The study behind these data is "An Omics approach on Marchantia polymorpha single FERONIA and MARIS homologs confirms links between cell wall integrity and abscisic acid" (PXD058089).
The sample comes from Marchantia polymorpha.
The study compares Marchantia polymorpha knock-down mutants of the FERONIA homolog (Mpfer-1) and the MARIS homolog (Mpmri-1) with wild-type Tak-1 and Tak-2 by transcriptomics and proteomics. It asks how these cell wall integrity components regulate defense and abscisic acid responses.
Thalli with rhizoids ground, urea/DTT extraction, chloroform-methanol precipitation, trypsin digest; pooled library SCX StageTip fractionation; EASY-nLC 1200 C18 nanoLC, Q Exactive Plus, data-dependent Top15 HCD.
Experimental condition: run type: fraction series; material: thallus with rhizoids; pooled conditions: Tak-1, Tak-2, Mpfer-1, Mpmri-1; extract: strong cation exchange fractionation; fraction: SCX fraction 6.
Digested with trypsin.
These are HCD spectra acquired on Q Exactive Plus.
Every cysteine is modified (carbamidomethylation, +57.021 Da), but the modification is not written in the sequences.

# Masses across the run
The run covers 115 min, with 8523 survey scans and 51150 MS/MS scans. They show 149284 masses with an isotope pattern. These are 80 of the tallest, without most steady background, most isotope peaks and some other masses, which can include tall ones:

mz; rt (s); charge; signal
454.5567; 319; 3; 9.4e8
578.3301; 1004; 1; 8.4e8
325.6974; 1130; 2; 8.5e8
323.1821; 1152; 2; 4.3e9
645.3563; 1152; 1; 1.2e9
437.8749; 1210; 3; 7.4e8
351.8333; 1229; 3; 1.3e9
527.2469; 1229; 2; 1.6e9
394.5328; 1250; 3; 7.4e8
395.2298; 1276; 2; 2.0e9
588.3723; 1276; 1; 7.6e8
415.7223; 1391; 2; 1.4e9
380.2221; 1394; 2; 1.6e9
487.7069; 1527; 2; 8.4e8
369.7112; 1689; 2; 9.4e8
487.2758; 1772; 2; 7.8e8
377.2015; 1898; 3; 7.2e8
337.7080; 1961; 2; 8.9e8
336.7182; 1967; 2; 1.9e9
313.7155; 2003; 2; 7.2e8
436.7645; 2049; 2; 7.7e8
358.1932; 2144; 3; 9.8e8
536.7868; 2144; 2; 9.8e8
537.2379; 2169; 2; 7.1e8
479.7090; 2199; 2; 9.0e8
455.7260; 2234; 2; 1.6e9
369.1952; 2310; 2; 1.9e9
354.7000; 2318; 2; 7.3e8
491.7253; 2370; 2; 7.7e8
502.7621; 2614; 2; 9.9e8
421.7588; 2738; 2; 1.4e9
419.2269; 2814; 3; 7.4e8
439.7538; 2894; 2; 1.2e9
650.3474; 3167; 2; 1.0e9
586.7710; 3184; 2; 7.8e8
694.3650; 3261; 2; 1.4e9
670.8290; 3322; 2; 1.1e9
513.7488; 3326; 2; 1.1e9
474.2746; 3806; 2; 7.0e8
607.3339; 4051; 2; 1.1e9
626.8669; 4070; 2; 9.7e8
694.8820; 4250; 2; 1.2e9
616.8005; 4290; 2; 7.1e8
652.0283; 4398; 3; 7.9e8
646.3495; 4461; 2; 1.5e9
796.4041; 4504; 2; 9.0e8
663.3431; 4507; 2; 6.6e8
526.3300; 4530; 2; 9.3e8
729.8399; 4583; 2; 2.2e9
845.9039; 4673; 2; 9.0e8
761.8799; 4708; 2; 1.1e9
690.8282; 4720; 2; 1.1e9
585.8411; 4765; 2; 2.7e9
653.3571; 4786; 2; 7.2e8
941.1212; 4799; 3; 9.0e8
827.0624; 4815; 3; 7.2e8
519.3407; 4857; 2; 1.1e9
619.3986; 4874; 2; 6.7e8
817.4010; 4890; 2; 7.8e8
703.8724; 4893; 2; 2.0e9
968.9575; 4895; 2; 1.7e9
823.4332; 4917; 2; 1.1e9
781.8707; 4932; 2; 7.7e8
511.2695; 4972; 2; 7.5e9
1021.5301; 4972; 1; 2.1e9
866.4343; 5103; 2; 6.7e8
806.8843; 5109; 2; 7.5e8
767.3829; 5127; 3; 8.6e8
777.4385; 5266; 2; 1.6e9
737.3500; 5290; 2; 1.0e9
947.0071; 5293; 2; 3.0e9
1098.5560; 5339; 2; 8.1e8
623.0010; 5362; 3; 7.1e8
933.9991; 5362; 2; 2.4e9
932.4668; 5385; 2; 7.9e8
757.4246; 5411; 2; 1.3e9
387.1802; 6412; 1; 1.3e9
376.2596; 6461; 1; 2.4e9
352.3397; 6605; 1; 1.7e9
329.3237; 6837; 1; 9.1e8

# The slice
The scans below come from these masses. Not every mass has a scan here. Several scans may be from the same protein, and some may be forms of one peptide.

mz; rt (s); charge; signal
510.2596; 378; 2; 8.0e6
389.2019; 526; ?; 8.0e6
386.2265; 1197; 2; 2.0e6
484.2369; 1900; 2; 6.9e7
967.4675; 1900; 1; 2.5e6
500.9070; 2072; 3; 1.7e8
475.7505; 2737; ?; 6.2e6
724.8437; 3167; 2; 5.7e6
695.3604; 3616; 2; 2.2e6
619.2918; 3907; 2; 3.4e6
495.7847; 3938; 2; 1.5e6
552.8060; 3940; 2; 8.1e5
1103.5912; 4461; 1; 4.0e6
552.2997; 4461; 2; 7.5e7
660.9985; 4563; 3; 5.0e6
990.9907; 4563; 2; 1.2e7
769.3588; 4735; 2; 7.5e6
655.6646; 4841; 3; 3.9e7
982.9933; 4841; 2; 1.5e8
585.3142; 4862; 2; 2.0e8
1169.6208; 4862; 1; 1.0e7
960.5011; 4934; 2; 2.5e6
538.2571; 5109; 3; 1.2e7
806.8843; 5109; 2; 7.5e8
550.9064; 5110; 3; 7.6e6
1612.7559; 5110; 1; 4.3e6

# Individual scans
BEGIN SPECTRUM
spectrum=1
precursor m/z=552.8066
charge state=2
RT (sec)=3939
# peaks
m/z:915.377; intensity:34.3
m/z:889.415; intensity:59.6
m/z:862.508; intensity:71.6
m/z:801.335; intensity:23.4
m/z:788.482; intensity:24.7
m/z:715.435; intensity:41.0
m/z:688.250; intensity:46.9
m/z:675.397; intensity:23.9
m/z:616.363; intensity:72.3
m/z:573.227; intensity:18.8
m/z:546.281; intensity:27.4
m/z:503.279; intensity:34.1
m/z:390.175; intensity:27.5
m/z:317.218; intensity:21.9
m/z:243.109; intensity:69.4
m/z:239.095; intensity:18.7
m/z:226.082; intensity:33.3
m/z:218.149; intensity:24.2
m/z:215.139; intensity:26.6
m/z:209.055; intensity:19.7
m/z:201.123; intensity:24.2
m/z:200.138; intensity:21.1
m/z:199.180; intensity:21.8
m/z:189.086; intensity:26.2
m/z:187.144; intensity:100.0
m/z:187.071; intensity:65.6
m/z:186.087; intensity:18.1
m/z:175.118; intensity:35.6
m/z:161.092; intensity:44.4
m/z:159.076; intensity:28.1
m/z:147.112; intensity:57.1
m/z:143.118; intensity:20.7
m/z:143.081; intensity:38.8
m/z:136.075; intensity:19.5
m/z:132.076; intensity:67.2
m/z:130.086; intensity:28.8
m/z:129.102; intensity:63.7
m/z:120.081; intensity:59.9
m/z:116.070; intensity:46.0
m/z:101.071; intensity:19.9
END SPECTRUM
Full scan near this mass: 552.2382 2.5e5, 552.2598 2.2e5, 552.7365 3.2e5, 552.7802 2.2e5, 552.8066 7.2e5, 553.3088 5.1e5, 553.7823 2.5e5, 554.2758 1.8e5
Explained peaks:
  147.112 y1 +K
  218.149 y2 +A
  317.218 y3 +V
  503.279 y5 +AD
  616.363 y6 +I
  715.435 y7 +V
  862.508 y8 +F
  243.109 b2 +NQ
  390.175 b3 +F
  129.102 y1-H2O
  130.086 y1-NH3
  200.138 y2-H2O
  201.123 y2-NH3
  226.082 b2-NH3
  101.071 immonium Q
  120.081 immonium F
Candidate sequences:
1) NQFVIADVAK: 99%

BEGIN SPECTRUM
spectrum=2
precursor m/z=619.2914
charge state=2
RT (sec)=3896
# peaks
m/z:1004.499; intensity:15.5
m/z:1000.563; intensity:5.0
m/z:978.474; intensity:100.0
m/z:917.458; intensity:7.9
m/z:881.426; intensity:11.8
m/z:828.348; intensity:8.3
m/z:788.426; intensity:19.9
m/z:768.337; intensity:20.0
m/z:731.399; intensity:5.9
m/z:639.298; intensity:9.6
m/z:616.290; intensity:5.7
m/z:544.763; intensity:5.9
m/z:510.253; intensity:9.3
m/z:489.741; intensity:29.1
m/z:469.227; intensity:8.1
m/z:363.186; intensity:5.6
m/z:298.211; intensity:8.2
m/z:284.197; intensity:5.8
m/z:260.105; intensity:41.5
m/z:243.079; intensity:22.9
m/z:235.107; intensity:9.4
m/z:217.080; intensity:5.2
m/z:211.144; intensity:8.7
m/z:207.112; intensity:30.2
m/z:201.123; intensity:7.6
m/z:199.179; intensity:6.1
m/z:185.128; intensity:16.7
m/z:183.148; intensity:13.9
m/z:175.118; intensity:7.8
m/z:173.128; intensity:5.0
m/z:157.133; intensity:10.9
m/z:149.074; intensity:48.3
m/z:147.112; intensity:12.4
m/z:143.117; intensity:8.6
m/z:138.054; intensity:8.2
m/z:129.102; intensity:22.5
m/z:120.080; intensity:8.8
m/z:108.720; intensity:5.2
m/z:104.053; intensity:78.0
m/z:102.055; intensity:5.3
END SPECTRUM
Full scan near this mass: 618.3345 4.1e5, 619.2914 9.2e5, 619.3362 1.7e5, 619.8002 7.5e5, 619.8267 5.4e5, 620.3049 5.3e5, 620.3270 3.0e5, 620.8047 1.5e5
Explained peaks:
  147.112 y1 +K
  363.186 y3 +SE
  510.253 y4 +F
  639.298 y5 +E
  768.337 y6 +E
  881.426 y7 +L
  978.474 y8 +P
  489.741 y8(2+)
  260.105 b2 +MQ
  129.102 y1-H2O
  544.763 y9-H2O(2+)
  243.079 b2-NH3
  183.148 int. PL-CO
  207.112 int. FS-CO
  211.144 int. PL
  217.080 int. SE
  235.107 int. FS
  469.227 int. PLEE
  102.055 immonium E
  104.053 immonium M
  120.080 immonium F
Candidate sequences:
1) MQPLEEFSEK: 99%

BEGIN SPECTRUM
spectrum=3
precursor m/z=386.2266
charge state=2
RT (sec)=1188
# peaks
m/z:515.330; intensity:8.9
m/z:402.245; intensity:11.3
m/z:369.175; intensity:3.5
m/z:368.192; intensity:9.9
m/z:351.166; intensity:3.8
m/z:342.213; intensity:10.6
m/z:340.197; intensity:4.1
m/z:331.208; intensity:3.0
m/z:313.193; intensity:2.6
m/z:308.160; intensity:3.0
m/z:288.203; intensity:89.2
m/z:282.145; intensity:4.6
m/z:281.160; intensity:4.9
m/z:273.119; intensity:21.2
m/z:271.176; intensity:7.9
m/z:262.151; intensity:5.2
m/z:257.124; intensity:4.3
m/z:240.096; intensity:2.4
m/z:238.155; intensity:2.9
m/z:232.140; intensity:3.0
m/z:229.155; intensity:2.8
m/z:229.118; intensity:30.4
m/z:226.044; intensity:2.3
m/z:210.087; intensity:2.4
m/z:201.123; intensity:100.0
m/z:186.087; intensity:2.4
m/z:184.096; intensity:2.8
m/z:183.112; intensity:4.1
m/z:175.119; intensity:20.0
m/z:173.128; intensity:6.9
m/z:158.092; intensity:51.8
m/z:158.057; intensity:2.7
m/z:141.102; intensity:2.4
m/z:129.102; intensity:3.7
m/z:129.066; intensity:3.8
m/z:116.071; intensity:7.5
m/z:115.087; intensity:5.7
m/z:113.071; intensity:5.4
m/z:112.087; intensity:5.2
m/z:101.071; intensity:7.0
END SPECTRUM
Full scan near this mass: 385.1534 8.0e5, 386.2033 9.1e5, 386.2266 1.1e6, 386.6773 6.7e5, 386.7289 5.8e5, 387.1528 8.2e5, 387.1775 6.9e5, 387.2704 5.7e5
Explained peaks:
  175.119 y1 +R
  232.140 y2 +G
  331.208 y3 +V
  402.245 y4 +A
  515.330 y5 +I
  129.066 b2 +AG
  257.124 b3 +Q
  158.092 y1-NH3
  240.096 b3-NH3
  101.071 a2
  112.087 immonium R-NH3
Candidate sequences:
1) AGQIAVGR: 99%

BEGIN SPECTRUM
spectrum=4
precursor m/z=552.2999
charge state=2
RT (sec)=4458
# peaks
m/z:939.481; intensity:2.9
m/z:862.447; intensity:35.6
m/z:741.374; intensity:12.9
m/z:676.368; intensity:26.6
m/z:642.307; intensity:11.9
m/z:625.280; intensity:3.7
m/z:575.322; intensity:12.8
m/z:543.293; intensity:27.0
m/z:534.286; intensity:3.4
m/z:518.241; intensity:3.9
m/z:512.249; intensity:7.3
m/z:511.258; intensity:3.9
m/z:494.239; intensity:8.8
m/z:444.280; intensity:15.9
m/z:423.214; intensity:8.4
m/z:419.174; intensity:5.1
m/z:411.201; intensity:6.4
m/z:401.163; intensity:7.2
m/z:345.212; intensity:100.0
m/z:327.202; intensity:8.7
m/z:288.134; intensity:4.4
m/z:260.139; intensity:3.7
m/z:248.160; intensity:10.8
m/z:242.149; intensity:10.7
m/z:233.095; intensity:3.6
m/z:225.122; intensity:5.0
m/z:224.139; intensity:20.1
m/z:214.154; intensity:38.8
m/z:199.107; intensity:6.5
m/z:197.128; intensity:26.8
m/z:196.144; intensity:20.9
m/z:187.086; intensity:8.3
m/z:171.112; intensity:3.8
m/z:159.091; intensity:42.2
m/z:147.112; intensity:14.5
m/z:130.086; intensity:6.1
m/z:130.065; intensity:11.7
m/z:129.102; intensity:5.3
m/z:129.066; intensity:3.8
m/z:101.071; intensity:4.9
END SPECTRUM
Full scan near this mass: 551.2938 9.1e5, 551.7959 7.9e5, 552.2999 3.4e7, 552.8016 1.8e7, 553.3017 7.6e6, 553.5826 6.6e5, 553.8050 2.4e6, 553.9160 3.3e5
Explained peaks:
  147.112 y1 +K
  248.160 y2 +T
  345.212 y3 +P
  444.280 y4 +V
  575.322 y5 +M
  676.368 y6 +T
  862.447 y7 +W
  242.149 b2 +QL
  129.102 y1-H2O
  130.086 y1-NH3
  327.202 y3-H2O
  423.214 y7-NH3(2+)
  224.139 b2-H2O
  225.122 b2-NH3
  411.201 b3-NH3
  512.249 b4-NH3
  642.307 b5-H2O
  741.374 b6-H2O
  939.481 b8-H2O
  101.071 a1
  214.154 a2
  543.293 prec-H2O(2+)
  171.112 int. PT-CO
  197.128 int. VP
  199.107 int. PT
  233.095 int. TM
  260.139 int. WT-CO
  288.134 int. WT
  401.163 int. WTM-H2O
  419.174 int. WTM
  518.241 int. WTMV
  159.091 immonium W
Candidate sequences:
1) QLWTMVPTK: 99%

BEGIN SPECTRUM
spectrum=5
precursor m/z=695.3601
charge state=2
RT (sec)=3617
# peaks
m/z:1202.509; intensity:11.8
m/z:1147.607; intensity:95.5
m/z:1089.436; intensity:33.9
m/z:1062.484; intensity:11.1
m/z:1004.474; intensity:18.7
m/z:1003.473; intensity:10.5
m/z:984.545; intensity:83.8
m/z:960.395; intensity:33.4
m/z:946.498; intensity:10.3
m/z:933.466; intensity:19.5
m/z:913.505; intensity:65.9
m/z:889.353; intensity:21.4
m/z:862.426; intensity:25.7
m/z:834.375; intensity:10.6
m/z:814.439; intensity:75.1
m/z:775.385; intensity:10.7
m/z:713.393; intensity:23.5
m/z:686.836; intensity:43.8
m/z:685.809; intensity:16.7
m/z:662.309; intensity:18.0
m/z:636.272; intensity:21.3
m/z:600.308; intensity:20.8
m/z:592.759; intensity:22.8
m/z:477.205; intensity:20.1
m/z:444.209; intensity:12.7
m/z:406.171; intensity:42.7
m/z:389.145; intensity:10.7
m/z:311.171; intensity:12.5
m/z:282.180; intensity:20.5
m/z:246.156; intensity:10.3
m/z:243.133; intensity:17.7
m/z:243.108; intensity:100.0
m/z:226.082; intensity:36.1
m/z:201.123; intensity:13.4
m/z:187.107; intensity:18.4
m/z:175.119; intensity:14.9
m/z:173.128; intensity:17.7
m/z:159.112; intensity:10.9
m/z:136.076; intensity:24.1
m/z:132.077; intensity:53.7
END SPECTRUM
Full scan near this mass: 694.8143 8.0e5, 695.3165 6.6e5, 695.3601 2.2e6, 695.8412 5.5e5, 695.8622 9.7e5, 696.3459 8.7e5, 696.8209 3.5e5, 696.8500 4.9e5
Explained peaks:
  444.209 y4
  600.308 y5 +R
  713.393 y6 +I
  814.439 y7 +T
  913.505 y8 +V
  984.545 y9 +A
  1147.607 y10 +Y
  243.108 b2 +NQ
  406.171 b3 +Y
  477.205 b4 +A
  226.082 b2-NH3
  389.145 b3-NH3
  173.128 int. VT-CO
  201.123 int. VT
  311.171 int. PNV
  136.076 immonium Y
Candidate sequences:
1) NQYAVTIRPNVD: 99%

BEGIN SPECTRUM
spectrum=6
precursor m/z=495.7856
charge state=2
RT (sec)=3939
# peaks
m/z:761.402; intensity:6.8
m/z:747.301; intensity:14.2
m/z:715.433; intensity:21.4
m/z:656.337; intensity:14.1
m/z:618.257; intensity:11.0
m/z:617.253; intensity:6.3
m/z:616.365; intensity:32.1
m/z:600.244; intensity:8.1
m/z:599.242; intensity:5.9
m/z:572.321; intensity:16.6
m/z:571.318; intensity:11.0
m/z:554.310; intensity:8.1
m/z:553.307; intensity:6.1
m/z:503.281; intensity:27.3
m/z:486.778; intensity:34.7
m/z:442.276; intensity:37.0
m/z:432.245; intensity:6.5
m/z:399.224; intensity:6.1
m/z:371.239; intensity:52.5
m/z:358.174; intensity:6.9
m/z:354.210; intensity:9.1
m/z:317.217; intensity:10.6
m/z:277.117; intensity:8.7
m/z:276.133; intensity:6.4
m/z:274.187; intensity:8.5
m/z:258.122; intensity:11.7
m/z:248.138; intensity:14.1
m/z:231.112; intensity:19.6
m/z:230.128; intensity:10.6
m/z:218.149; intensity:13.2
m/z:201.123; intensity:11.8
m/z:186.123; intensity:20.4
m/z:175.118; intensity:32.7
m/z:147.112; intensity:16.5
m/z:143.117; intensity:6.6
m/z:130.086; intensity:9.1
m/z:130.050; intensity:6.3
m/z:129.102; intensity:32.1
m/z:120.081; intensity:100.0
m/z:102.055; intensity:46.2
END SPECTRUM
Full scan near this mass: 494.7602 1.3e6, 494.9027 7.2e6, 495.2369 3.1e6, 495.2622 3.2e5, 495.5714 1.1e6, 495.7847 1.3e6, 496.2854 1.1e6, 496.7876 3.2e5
Relative to scan 1, this peptide measures about 114.04 Da lighter. The two peak together, so the shorter may have broken off the longer in the ion source. The peaks in common include that scan's y1, y2, y3, y5, y6 and y7. Moved by the same mass: scan 1's b3 to 276.133 (b2 here).
Explained peaks:
  147.112 y1 +K
  218.149 y2 +A
  317.217 y3 +V
  432.245 y4 +D
  503.281 y5 +A
  616.365 y6 +I
  715.433 y7 +V
  276.133 b2 +QF
  129.102 y1-H2O
  130.086 y1-NH3
  201.123 y2-NH3
  258.122 b2-H2O
  358.174 b3-NH3
  656.337 b6-H2O
  248.138 a2
  486.778 prec-H2O(2+)
  399.224 int. VIAD
  120.081 immonium F
Candidate sequences:
1) QFVIADVAK: 99%

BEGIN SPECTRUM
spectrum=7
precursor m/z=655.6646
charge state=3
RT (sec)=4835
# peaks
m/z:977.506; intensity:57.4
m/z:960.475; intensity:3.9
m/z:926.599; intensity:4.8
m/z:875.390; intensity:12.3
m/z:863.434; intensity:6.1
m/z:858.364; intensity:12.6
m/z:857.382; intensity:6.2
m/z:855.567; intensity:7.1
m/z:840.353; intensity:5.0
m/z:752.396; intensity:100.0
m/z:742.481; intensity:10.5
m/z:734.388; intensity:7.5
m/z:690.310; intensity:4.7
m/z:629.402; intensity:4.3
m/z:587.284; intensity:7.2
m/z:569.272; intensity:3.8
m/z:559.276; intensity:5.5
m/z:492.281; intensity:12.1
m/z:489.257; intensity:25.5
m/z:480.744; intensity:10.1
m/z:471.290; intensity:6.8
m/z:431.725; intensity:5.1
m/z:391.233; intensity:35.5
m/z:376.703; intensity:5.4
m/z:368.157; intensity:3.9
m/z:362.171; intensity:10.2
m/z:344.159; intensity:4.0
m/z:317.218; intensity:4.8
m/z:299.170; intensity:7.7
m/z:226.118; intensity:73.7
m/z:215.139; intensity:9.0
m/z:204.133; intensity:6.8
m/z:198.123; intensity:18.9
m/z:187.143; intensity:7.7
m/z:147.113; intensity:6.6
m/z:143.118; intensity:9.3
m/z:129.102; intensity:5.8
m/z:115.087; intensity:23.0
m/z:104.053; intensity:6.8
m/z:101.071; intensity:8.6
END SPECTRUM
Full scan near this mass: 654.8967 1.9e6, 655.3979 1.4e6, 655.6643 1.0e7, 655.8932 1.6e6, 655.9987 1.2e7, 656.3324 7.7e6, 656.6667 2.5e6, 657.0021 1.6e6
Explained peaks:
  147.113 y1 +K
  391.233 y3 +PF
  492.281 y4 +T
  752.396 y6 +PY
  376.703 y6(2+)
  977.506 y8 +PQ
  489.257 y8(2+)
  215.139 b2 +LT
  559.276 b5 +TEN
  690.310 b6 +M
  875.390 b8 +QG
  129.102 y1-H2O
  734.388 y6-H2O
  863.434 y7-NH3
  431.725 y7-H2O(2+)
  960.475 y8-NH3
  480.744 y8-NH3(2+)
  857.382 b8-H2O
  858.364 b8-NH3
  187.143 a2
  198.123 int. PQ-CO
  226.118 int. PQ
  299.170 int. QGI
  344.159 int. PYT-H2O
  362.171 int. PYT
  587.284 int. PQPYT
  101.071 immonium Q
  104.053 immonium M
Candidate sequences:
1) LTTENMQGIPQPYTPFK: 99%

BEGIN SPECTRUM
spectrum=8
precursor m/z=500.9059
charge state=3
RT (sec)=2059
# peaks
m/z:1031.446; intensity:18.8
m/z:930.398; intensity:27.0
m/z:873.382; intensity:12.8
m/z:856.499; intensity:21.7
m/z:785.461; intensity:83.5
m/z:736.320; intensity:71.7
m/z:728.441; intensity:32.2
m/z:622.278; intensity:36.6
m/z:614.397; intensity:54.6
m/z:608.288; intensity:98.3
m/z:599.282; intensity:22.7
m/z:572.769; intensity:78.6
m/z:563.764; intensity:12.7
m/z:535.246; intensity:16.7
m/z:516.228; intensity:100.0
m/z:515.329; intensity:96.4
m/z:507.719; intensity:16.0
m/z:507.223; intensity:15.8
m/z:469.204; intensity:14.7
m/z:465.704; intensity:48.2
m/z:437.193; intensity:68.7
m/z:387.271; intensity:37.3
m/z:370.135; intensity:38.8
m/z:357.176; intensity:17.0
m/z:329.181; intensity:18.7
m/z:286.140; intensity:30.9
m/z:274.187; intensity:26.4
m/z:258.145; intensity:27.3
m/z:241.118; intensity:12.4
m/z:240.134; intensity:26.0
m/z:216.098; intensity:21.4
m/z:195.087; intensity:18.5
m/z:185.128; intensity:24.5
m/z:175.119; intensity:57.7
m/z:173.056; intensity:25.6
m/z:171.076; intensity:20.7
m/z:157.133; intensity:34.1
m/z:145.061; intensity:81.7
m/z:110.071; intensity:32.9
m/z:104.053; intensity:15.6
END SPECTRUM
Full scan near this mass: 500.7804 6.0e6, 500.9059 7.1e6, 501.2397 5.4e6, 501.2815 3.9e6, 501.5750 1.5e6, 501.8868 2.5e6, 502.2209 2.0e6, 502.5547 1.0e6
Explained peaks:
  175.119 y1 +R
  535.246 y5
  622.278 y6 +S
  736.320 y7 +N
  873.382 y8 +H
  437.193 y8(2+)
  930.398 y9 +G
  465.704 y9(2+)
  1031.446 y10 +T
  516.228 y10(2+)
  572.769 y11(2+) +L
  608.288 y12(2+) +A
  173.056 b2 +N[+0.9840]G
  286.140 b3 +L
  357.176 b4 +A
  599.282 b13(2+)
  216.098 y4-NH3(2+)
  507.223 y10-H2O(2+)
  507.719 y10-NH3(2+)
  563.764 y11-H2O(2+)
  145.061 a2
  258.145 a3
  329.181 a4
  157.133 int. LA-CO
  185.128 int. LA
  195.087 int. GH
  110.071 immonium H
Candidate sequences:
1) N[+0.9840]GLALTGHNSSSGER: 95%

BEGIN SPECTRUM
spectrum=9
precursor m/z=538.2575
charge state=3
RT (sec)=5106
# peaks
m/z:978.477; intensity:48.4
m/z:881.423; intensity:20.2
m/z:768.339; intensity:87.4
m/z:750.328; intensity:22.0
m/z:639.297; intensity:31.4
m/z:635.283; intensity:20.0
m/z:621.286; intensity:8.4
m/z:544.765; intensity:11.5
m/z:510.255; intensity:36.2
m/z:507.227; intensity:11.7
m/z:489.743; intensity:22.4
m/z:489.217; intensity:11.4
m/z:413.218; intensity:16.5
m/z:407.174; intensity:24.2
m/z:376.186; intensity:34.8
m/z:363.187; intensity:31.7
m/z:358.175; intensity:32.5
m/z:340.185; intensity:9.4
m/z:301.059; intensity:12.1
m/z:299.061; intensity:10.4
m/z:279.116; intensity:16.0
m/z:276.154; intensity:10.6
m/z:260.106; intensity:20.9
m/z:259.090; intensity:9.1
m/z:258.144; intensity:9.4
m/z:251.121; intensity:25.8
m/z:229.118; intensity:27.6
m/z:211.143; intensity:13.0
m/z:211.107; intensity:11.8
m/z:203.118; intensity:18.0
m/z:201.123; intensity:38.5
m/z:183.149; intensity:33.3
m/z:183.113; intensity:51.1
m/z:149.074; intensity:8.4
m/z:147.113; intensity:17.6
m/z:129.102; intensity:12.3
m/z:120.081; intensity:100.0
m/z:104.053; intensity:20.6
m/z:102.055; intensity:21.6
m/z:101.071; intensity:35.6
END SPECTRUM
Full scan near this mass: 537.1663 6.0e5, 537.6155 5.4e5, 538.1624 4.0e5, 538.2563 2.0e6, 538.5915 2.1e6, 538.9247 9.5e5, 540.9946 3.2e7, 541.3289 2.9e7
Against scan 2, this peptide measures about 375.18 Da heavier. Recurring here: that scan's y1, y3, y4, y5, y6, y7, y8 and y8(2+). Shifted by that mass: that scan's b2 to 635.283 (b5 here).
Explained peaks:
  147.113 y1 +K
  276.154 y2 +E
  363.187 y3 +S
  510.255 y4 +F
  639.297 y5 +E
  768.339 y6 +E
  881.423 y7 +L
  978.477 y8 +P
  489.743 y8(2+)
  229.118 b2 +EV
  376.186 b3 +F
  507.227 b4 +M
  635.283 b5 +Q
  129.102 y1-H2O
  258.144 y2-H2O
  621.286 y5-H2O
  750.328 y6-H2O
  544.765 y9-H2O(2+)
  211.107 b2-H2O
  358.175 b3-H2O
  489.217 b4-H2O
  102.055 a1
  201.123 a2
  183.149 int. PL-CO
  211.143 int. PL
  251.121 int. FM-CO
  259.090 int. EE
  260.106 int. MQ
  279.116 int. FM
  340.185 int. PLE
  407.174 int. FMQ
  101.071 immonium Q
  104.053 immonium M
  120.081 immonium F
Candidate sequences:
1) EVFMQPLEEFSEK: 99%

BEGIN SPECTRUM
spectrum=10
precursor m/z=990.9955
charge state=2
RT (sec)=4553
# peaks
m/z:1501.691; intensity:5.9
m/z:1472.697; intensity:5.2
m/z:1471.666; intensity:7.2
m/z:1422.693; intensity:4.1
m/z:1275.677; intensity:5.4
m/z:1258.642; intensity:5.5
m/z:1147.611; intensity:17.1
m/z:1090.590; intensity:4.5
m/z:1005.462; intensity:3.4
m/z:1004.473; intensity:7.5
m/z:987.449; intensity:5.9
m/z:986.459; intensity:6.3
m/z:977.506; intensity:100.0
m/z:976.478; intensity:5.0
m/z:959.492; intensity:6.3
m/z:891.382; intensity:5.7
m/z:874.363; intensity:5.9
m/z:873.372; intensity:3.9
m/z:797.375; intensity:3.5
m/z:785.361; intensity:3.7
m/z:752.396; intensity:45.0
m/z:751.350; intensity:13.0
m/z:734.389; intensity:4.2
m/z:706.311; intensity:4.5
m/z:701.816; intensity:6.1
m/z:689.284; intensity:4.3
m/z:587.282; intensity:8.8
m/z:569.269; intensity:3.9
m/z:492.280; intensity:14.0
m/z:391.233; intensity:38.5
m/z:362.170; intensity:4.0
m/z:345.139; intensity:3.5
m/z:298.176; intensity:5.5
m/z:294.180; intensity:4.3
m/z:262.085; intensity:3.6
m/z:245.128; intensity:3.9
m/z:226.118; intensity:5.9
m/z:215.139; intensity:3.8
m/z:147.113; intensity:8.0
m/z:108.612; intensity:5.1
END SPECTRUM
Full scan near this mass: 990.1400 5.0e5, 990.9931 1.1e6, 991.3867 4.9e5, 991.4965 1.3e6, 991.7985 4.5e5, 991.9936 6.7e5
Relative to scan 7, this peptide measures about 16.00 Da heavier. Shared peaks include scan 7's b2, y1, y3, y4, y6 and y8. Shifted by that mass: that scan's b6 to 706.311, b8 to 891.382.
Explained peaks:
  147.113 y1 +K
  294.180 y2 +F
  391.233 y3 +P
  492.280 y4 +T
  752.396 y6 +PY
  977.506 y8 +PQ
  1090.590 y9 +I
  1147.611 y10 +G
  1275.677 y11 +Q
  1422.693 y12 +M[+15.9949]
  215.139 b2 +LT
  706.311 b6
  891.382 b8 +QG
  1004.473 b9 +I
  734.389 y6-H2O
  959.492 y8-H2O
  1258.642 y11-NH3
  298.176 b3-H2O
  689.284 b6-NH3
  873.372 b8-H2O
  874.363 b8-NH3
  986.459 b9-H2O
  987.449 b9-NH3
  976.478 a9
  226.118 int. PQ
  245.128 int. PF
  262.085 int. NM[+15.9949]
  345.139 int. TEN
  362.170 int. PYT
  587.282 int. PQPYT
Candidate sequences:
1) LTTENM[+15.9949]QGIPQPYTPFK: 99%

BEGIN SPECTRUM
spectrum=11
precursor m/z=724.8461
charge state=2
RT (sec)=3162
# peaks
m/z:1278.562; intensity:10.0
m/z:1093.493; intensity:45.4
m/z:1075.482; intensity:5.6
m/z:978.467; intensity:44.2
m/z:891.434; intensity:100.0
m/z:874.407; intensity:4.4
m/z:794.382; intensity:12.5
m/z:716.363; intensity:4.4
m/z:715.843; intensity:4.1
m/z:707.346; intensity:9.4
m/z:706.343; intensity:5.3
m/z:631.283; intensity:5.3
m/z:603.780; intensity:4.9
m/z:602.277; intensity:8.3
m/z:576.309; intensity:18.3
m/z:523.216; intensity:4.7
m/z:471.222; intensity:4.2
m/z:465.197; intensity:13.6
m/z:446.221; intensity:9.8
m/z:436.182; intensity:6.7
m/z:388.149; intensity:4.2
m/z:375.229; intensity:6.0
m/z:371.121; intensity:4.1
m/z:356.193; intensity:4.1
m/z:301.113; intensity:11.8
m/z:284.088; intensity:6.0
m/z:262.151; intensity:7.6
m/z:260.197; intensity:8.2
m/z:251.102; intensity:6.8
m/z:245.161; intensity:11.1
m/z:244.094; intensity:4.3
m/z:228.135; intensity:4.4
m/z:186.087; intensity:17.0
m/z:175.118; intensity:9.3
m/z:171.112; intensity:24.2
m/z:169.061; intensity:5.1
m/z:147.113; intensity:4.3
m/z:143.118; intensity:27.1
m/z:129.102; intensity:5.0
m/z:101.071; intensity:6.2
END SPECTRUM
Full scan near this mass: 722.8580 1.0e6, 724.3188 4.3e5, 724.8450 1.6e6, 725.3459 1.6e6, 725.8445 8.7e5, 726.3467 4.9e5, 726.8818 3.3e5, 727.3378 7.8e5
Explained peaks:
  175.118 y1 +R
  262.151 y2 +S
  576.309 y5 +SNL
  707.346 y6 +M
  794.382 y7 +S
  891.434 y8 +P
  446.221 y8(2+)
  978.467 y9 +S
  1093.493 y10 +D
  1278.562 y12 +GQ
  171.112 b2 +GL
  228.135 b3 +G
  356.193 b4 +Q
  471.222 b5 +D
  874.407 y8-NH3
  1075.482 y10-H2O
  602.277 y11-H2O(2+)
  631.283 y12-NH3(2+)
  143.118 a2
  715.843 prec-H2O(2+)
  186.087 int. GQ
  244.094 int. QD
  301.113 int. GQD
  388.149 int. GQDS
  101.071 immonium Q
Candidate sequences:
1) GLGQDSPSMSNLSR: 99%

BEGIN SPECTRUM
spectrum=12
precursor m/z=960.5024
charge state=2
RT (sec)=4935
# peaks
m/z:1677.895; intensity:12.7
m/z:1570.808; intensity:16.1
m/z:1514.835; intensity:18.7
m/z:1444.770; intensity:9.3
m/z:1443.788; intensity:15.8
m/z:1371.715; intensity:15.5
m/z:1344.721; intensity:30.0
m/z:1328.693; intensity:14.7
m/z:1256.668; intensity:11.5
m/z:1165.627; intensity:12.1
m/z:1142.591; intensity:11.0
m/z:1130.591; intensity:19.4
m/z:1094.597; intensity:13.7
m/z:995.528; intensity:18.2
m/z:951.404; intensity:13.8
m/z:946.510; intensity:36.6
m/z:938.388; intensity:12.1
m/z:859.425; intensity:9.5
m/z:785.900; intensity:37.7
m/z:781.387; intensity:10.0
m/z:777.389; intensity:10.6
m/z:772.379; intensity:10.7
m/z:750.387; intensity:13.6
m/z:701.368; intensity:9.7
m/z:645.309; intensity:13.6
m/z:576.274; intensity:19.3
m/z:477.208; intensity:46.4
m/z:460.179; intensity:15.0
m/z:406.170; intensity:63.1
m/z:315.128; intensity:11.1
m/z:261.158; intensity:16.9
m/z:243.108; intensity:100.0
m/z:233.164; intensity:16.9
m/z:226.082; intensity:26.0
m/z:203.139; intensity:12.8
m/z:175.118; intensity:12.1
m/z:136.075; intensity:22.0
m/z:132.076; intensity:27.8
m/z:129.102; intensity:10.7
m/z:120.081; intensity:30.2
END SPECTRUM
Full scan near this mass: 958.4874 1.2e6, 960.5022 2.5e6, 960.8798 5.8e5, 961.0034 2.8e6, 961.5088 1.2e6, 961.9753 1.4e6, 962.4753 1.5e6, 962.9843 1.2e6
Against scan 5, this peptide measures about 530.28 Da heavier. The peaks in common include scan 5's b2, b3 and b4. Shifted by that mass: that scan's y5 to 1130.591 (y10 here), y7 to 1344.721 (y12 here), y8 to 1443.788 (y13 here), y9 to 1514.835 (y14 here), y10 to 1677.895 (y15 here).
Explained peaks:
  203.139 y2 +IA
  1130.591 y10
  1344.721 y12 +TI
  1443.788 y13 +V
  1514.835 y14 +A
  1677.895 y15 +Y
  243.108 b2 +NQ
  406.170 b3 +Y
  477.208 b4 +A
  576.274 b5 +V
  946.510 b8 +TIR
  1256.668 b11 +PNV
  1371.715 b12 +D
  750.387 b13(2+) +Q
  1570.808 b14 +A
  785.900 b14(2+)
  859.425 b15(2+) +F
  226.082 b2-NH3
  460.179 b4-NH3
  777.389 b14-NH3(2+)
  233.164 int. FI-CO
  261.158 int. FI
  315.128 int. DQA
  120.081 immonium F
  136.075 immonium Y
Candidate sequences:
1) NQYAVTIRPNVDQAFIA: 99%

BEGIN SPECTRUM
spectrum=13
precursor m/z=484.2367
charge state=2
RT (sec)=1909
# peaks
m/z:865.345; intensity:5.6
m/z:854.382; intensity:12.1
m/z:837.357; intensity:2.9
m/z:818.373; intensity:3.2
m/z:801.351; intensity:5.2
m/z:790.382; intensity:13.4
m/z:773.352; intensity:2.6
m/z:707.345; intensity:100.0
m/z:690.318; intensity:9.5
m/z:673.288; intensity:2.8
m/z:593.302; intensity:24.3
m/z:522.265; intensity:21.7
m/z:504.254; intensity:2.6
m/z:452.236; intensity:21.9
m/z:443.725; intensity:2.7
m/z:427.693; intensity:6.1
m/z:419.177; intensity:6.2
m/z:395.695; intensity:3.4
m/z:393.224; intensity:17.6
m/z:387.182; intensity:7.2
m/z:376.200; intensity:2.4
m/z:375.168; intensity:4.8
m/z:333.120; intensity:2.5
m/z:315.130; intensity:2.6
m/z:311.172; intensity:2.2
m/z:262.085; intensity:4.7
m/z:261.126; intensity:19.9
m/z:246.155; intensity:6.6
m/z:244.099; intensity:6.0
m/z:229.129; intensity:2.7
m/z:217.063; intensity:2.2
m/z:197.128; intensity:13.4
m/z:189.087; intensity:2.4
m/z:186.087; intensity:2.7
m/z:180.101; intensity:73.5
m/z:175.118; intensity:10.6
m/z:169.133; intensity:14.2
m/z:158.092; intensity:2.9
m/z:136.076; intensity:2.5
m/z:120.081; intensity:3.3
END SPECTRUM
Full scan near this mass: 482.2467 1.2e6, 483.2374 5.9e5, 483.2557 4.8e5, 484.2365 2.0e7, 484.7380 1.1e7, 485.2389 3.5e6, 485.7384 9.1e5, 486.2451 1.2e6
Explained peaks:
  175.118 y1 +R
  246.155 y2 +A
  393.224 y3 +F
  522.265 y4 +E
  593.302 y5 +A
  707.345 y6 +N
  854.382 y7 +M[+15.9949]
  427.693 y7(2+)
  261.126 b2 +LM[+15.9949]
  375.168 b3 +N
  158.092 y1-NH3
  229.129 y2-NH3
  376.200 y3-NH3
  504.254 y4-H2O
  690.318 y6-NH3
  790.382 y7-CH4SO
  837.357 y7-NH3
  395.695 y7-CH4SO(2+)
  419.177 y7-NH3(2+)
  197.128 b2-CH4SO
  311.172 b3-CH4SO
  452.236 prec-CH4SO(2+)
  186.087 int. NA
  262.085 int. M[+15.9949]N
  315.130 int. NAE
  333.120 int. M[+15.9949]NA
  120.081 immonium F
Candidate sequences:
1) LM[+15.9949]NAEFAR: 99%

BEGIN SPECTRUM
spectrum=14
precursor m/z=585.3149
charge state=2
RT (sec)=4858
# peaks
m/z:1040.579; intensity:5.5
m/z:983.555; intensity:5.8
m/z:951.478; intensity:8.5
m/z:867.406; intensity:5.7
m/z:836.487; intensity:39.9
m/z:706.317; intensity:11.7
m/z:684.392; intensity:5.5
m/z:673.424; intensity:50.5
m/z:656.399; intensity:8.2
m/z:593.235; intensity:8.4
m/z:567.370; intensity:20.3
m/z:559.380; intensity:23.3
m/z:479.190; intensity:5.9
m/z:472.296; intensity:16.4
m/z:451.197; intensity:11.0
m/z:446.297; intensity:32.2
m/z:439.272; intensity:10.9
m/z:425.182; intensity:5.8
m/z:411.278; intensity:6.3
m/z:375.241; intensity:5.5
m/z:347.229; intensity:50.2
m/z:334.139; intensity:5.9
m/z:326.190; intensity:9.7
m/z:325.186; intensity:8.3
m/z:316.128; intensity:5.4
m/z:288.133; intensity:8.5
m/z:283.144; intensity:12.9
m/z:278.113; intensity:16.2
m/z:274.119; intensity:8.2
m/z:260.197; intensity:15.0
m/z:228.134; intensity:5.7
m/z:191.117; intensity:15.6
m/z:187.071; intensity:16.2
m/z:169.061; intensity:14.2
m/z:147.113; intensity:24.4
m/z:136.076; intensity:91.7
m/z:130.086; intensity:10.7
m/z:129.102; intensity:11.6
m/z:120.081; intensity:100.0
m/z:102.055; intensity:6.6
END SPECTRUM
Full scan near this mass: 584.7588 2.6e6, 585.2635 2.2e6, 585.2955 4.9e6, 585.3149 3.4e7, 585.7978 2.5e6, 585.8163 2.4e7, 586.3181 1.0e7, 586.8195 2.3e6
Explained peaks:
  147.113 y1 +K
  260.197 y2 +L
  347.229 y3 +S
  446.297 y4 +V
  559.380 y5 +I
  673.424 y6 +N
  836.487 y7 +Y
  983.555 y8 +F
  1040.579 y9 +G
  187.071 b2 +EG
  334.139 b3 +F
  129.102 y1-H2O
  130.086 y1-NH3
  656.399 y6-NH3
  169.061 b2-H2O
  316.128 b3-H2O
  479.190 b4-H2O
  593.235 b5-H2O
  706.317 b6-H2O
  102.055 a1
  228.134 int. NI
  278.113 int. YN
  425.182 int. FYN
  120.081 immonium F
  136.076 immonium Y
Candidate sequences:
1) EGFYNIVSLK: 99%

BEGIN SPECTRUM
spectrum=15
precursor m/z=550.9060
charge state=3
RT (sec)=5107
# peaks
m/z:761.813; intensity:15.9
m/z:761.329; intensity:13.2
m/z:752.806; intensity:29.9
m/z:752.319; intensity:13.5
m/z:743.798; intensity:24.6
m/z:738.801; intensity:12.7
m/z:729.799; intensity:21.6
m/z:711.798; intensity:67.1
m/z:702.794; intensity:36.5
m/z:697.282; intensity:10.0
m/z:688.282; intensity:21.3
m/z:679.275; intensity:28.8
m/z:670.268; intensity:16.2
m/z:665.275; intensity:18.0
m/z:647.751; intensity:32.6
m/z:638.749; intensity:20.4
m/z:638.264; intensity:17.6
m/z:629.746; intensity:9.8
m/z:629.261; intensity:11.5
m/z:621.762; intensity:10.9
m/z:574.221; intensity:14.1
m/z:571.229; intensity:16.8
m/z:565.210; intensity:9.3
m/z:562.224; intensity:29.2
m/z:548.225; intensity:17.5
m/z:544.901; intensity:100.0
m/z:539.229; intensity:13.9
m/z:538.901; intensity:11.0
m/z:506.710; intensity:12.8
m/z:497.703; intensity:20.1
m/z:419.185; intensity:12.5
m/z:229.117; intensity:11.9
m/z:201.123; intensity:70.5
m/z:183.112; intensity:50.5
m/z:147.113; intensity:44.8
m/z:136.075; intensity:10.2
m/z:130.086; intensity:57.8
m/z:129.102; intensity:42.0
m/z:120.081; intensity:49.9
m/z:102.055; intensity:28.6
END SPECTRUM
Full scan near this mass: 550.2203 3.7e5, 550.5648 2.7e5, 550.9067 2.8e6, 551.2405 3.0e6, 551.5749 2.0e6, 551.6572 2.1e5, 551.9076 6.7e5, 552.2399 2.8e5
Explained peaks: no ion series assigned
Candidate sequences: unassigned

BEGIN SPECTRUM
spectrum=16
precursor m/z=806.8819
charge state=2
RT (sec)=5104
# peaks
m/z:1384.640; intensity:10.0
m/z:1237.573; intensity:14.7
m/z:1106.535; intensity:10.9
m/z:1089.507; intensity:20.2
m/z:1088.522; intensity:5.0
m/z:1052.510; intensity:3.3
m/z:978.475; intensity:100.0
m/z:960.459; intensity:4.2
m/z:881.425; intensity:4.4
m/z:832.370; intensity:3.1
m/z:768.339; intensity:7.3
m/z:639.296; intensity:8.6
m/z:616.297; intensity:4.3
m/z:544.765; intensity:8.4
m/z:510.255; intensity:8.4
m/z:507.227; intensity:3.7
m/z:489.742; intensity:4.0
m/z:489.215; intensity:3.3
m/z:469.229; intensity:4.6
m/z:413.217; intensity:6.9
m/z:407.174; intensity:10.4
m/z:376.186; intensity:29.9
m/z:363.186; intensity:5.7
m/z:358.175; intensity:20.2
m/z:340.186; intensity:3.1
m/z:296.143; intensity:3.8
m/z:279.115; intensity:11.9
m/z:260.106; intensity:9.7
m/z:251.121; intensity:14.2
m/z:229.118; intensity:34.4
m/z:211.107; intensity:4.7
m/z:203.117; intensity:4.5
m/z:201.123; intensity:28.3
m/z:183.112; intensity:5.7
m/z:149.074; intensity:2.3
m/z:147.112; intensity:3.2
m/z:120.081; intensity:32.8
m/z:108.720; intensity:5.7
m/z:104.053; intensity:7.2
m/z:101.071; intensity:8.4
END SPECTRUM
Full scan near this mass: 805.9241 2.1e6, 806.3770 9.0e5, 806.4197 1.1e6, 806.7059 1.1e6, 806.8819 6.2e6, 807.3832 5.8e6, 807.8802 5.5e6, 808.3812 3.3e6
The same neutral mass as scan 9, at another charge and at about the same time. Shared peaks include that scan's y1, y3, y4, y5, y6, y7, y8 and y8(2+).
Explained peaks:
  147.112 y1 +K
  363.186 y3 +SE
  510.255 y4 +F
  639.296 y5 +E
  768.339 y6 +E
  881.425 y7 +L
  978.475 y8 +P
  489.742 y8(2+)
  1106.535 y9 +Q
  1237.573 y10 +M
  1384.640 y11 +F
  229.118 b2 +EV
  376.186 b3 +F
  507.227 b4 +M
  960.459 y8-H2O
  1088.522 y9-H2O
  1089.507 y9-NH3
  544.765 y9-H2O(2+)
  211.107 b2-H2O
  358.175 b3-H2O
  489.215 b4-H2O
  201.123 a2
  251.121 int. FM-CO
  260.106 int. MQ
  279.115 int. FM
  340.186 int. PLE
  407.174 int. FMQ
  469.229 int. PLEE
  616.297 int. PLEEF
  101.071 immonium Q
  104.053 immonium M
  120.081 immonium F
Candidate sequences:
1) EVFMQPLEEFSEK: 99%

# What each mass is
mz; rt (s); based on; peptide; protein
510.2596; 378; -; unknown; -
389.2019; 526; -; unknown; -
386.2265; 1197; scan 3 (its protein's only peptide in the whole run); AGQIAVGR; Protein DA1-like domain-containing protein (A0A176WT90) (rests on one peptide)
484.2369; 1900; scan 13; LM[+15.9949]NAEFAR; Ricin B lectin domain-containing protein (A0A176VUP4)
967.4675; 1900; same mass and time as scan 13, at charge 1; LM[+15.9949]NAEFAR; Ricin B lectin domain-containing protein (A0A176VUP4)
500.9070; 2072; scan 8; N[+0.9840]GLALTGHNSSSGER; Ricin B lectin domain-containing protein (A0A176VUP4)
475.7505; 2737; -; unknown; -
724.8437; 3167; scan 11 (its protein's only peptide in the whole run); GLGQDSPSMSNLSR; Growth-regulating factor (A0A176WP75) (rests on one peptide)
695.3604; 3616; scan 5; NQYAVTIRPNVD; Tubby C-terminal domain-containing protein (A0A176WI07)
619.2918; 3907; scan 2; MQPLEEFSEK; Ricin B lectin domain-containing protein (A0A176VUP4)
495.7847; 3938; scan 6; QFVIADVAK; Tubby C-terminal domain-containing protein (A0A176WI07)
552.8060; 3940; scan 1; NQFVIADVAK; Tubby C-terminal domain-containing protein (A0A176WI07)
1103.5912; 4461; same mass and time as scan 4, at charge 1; QLWTMVPTK; Ricin B lectin domain-containing protein (A0A176VUP4)
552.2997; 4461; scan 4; QLWTMVPTK; Ricin B lectin domain-containing protein (A0A176VUP4)
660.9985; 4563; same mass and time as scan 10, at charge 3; LTTENM[+15.9949]QGIPQPYTPFK; Ricin B lectin domain-containing protein (A0A176VUP4)
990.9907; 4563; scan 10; LTTENM[+15.9949]QGIPQPYTPFK; Ricin B lectin domain-containing protein (A0A176VUP4)
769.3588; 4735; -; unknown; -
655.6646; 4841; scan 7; LTTENMQGIPQPYTPFK; Ricin B lectin domain-containing protein (A0A176VUP4)
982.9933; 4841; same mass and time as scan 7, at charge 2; LTTENMQGIPQPYTPFK; Ricin B lectin domain-containing protein (A0A176VUP4)
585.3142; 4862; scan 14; EGFYNIVSLK; Ricin B lectin domain-containing protein (A0A176VUP4)
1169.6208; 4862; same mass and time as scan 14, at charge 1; EGFYNIVSLK; Ricin B lectin domain-containing protein (A0A176VUP4)
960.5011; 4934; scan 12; NQYAVTIRPNVDQAFIA; Tubby C-terminal domain-containing protein (A0A176WI07)
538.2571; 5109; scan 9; EVFMQPLEEFSEK; Ricin B lectin domain-containing protein (A0A176VUP4)
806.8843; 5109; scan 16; EVFMQPLEEFSEK; Ricin B lectin domain-containing protein (A0A176VUP4)
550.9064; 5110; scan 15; unknown; -
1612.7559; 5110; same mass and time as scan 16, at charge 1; EVFMQPLEEFSEK; Ricin B lectin domain-containing protein (A0A176VUP4)

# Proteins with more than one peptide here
- Scans 1, 5, 6 and 12: 4 peptides of Tubby C-terminal domain-containing protein (AXG93_107s1010, A0A176WI07). These scans cover residues 269-278 and 290-306 of its 334 residues.
- Scans 2, 4, 7, 8, 9, 10, 13, 14 and 16: 7 peptides of Ricin B lectin domain-containing protein (AXG93_4079s1000, A0A176VUP4). These scans cover residues 77-101 and 136-182 of its 393 residues.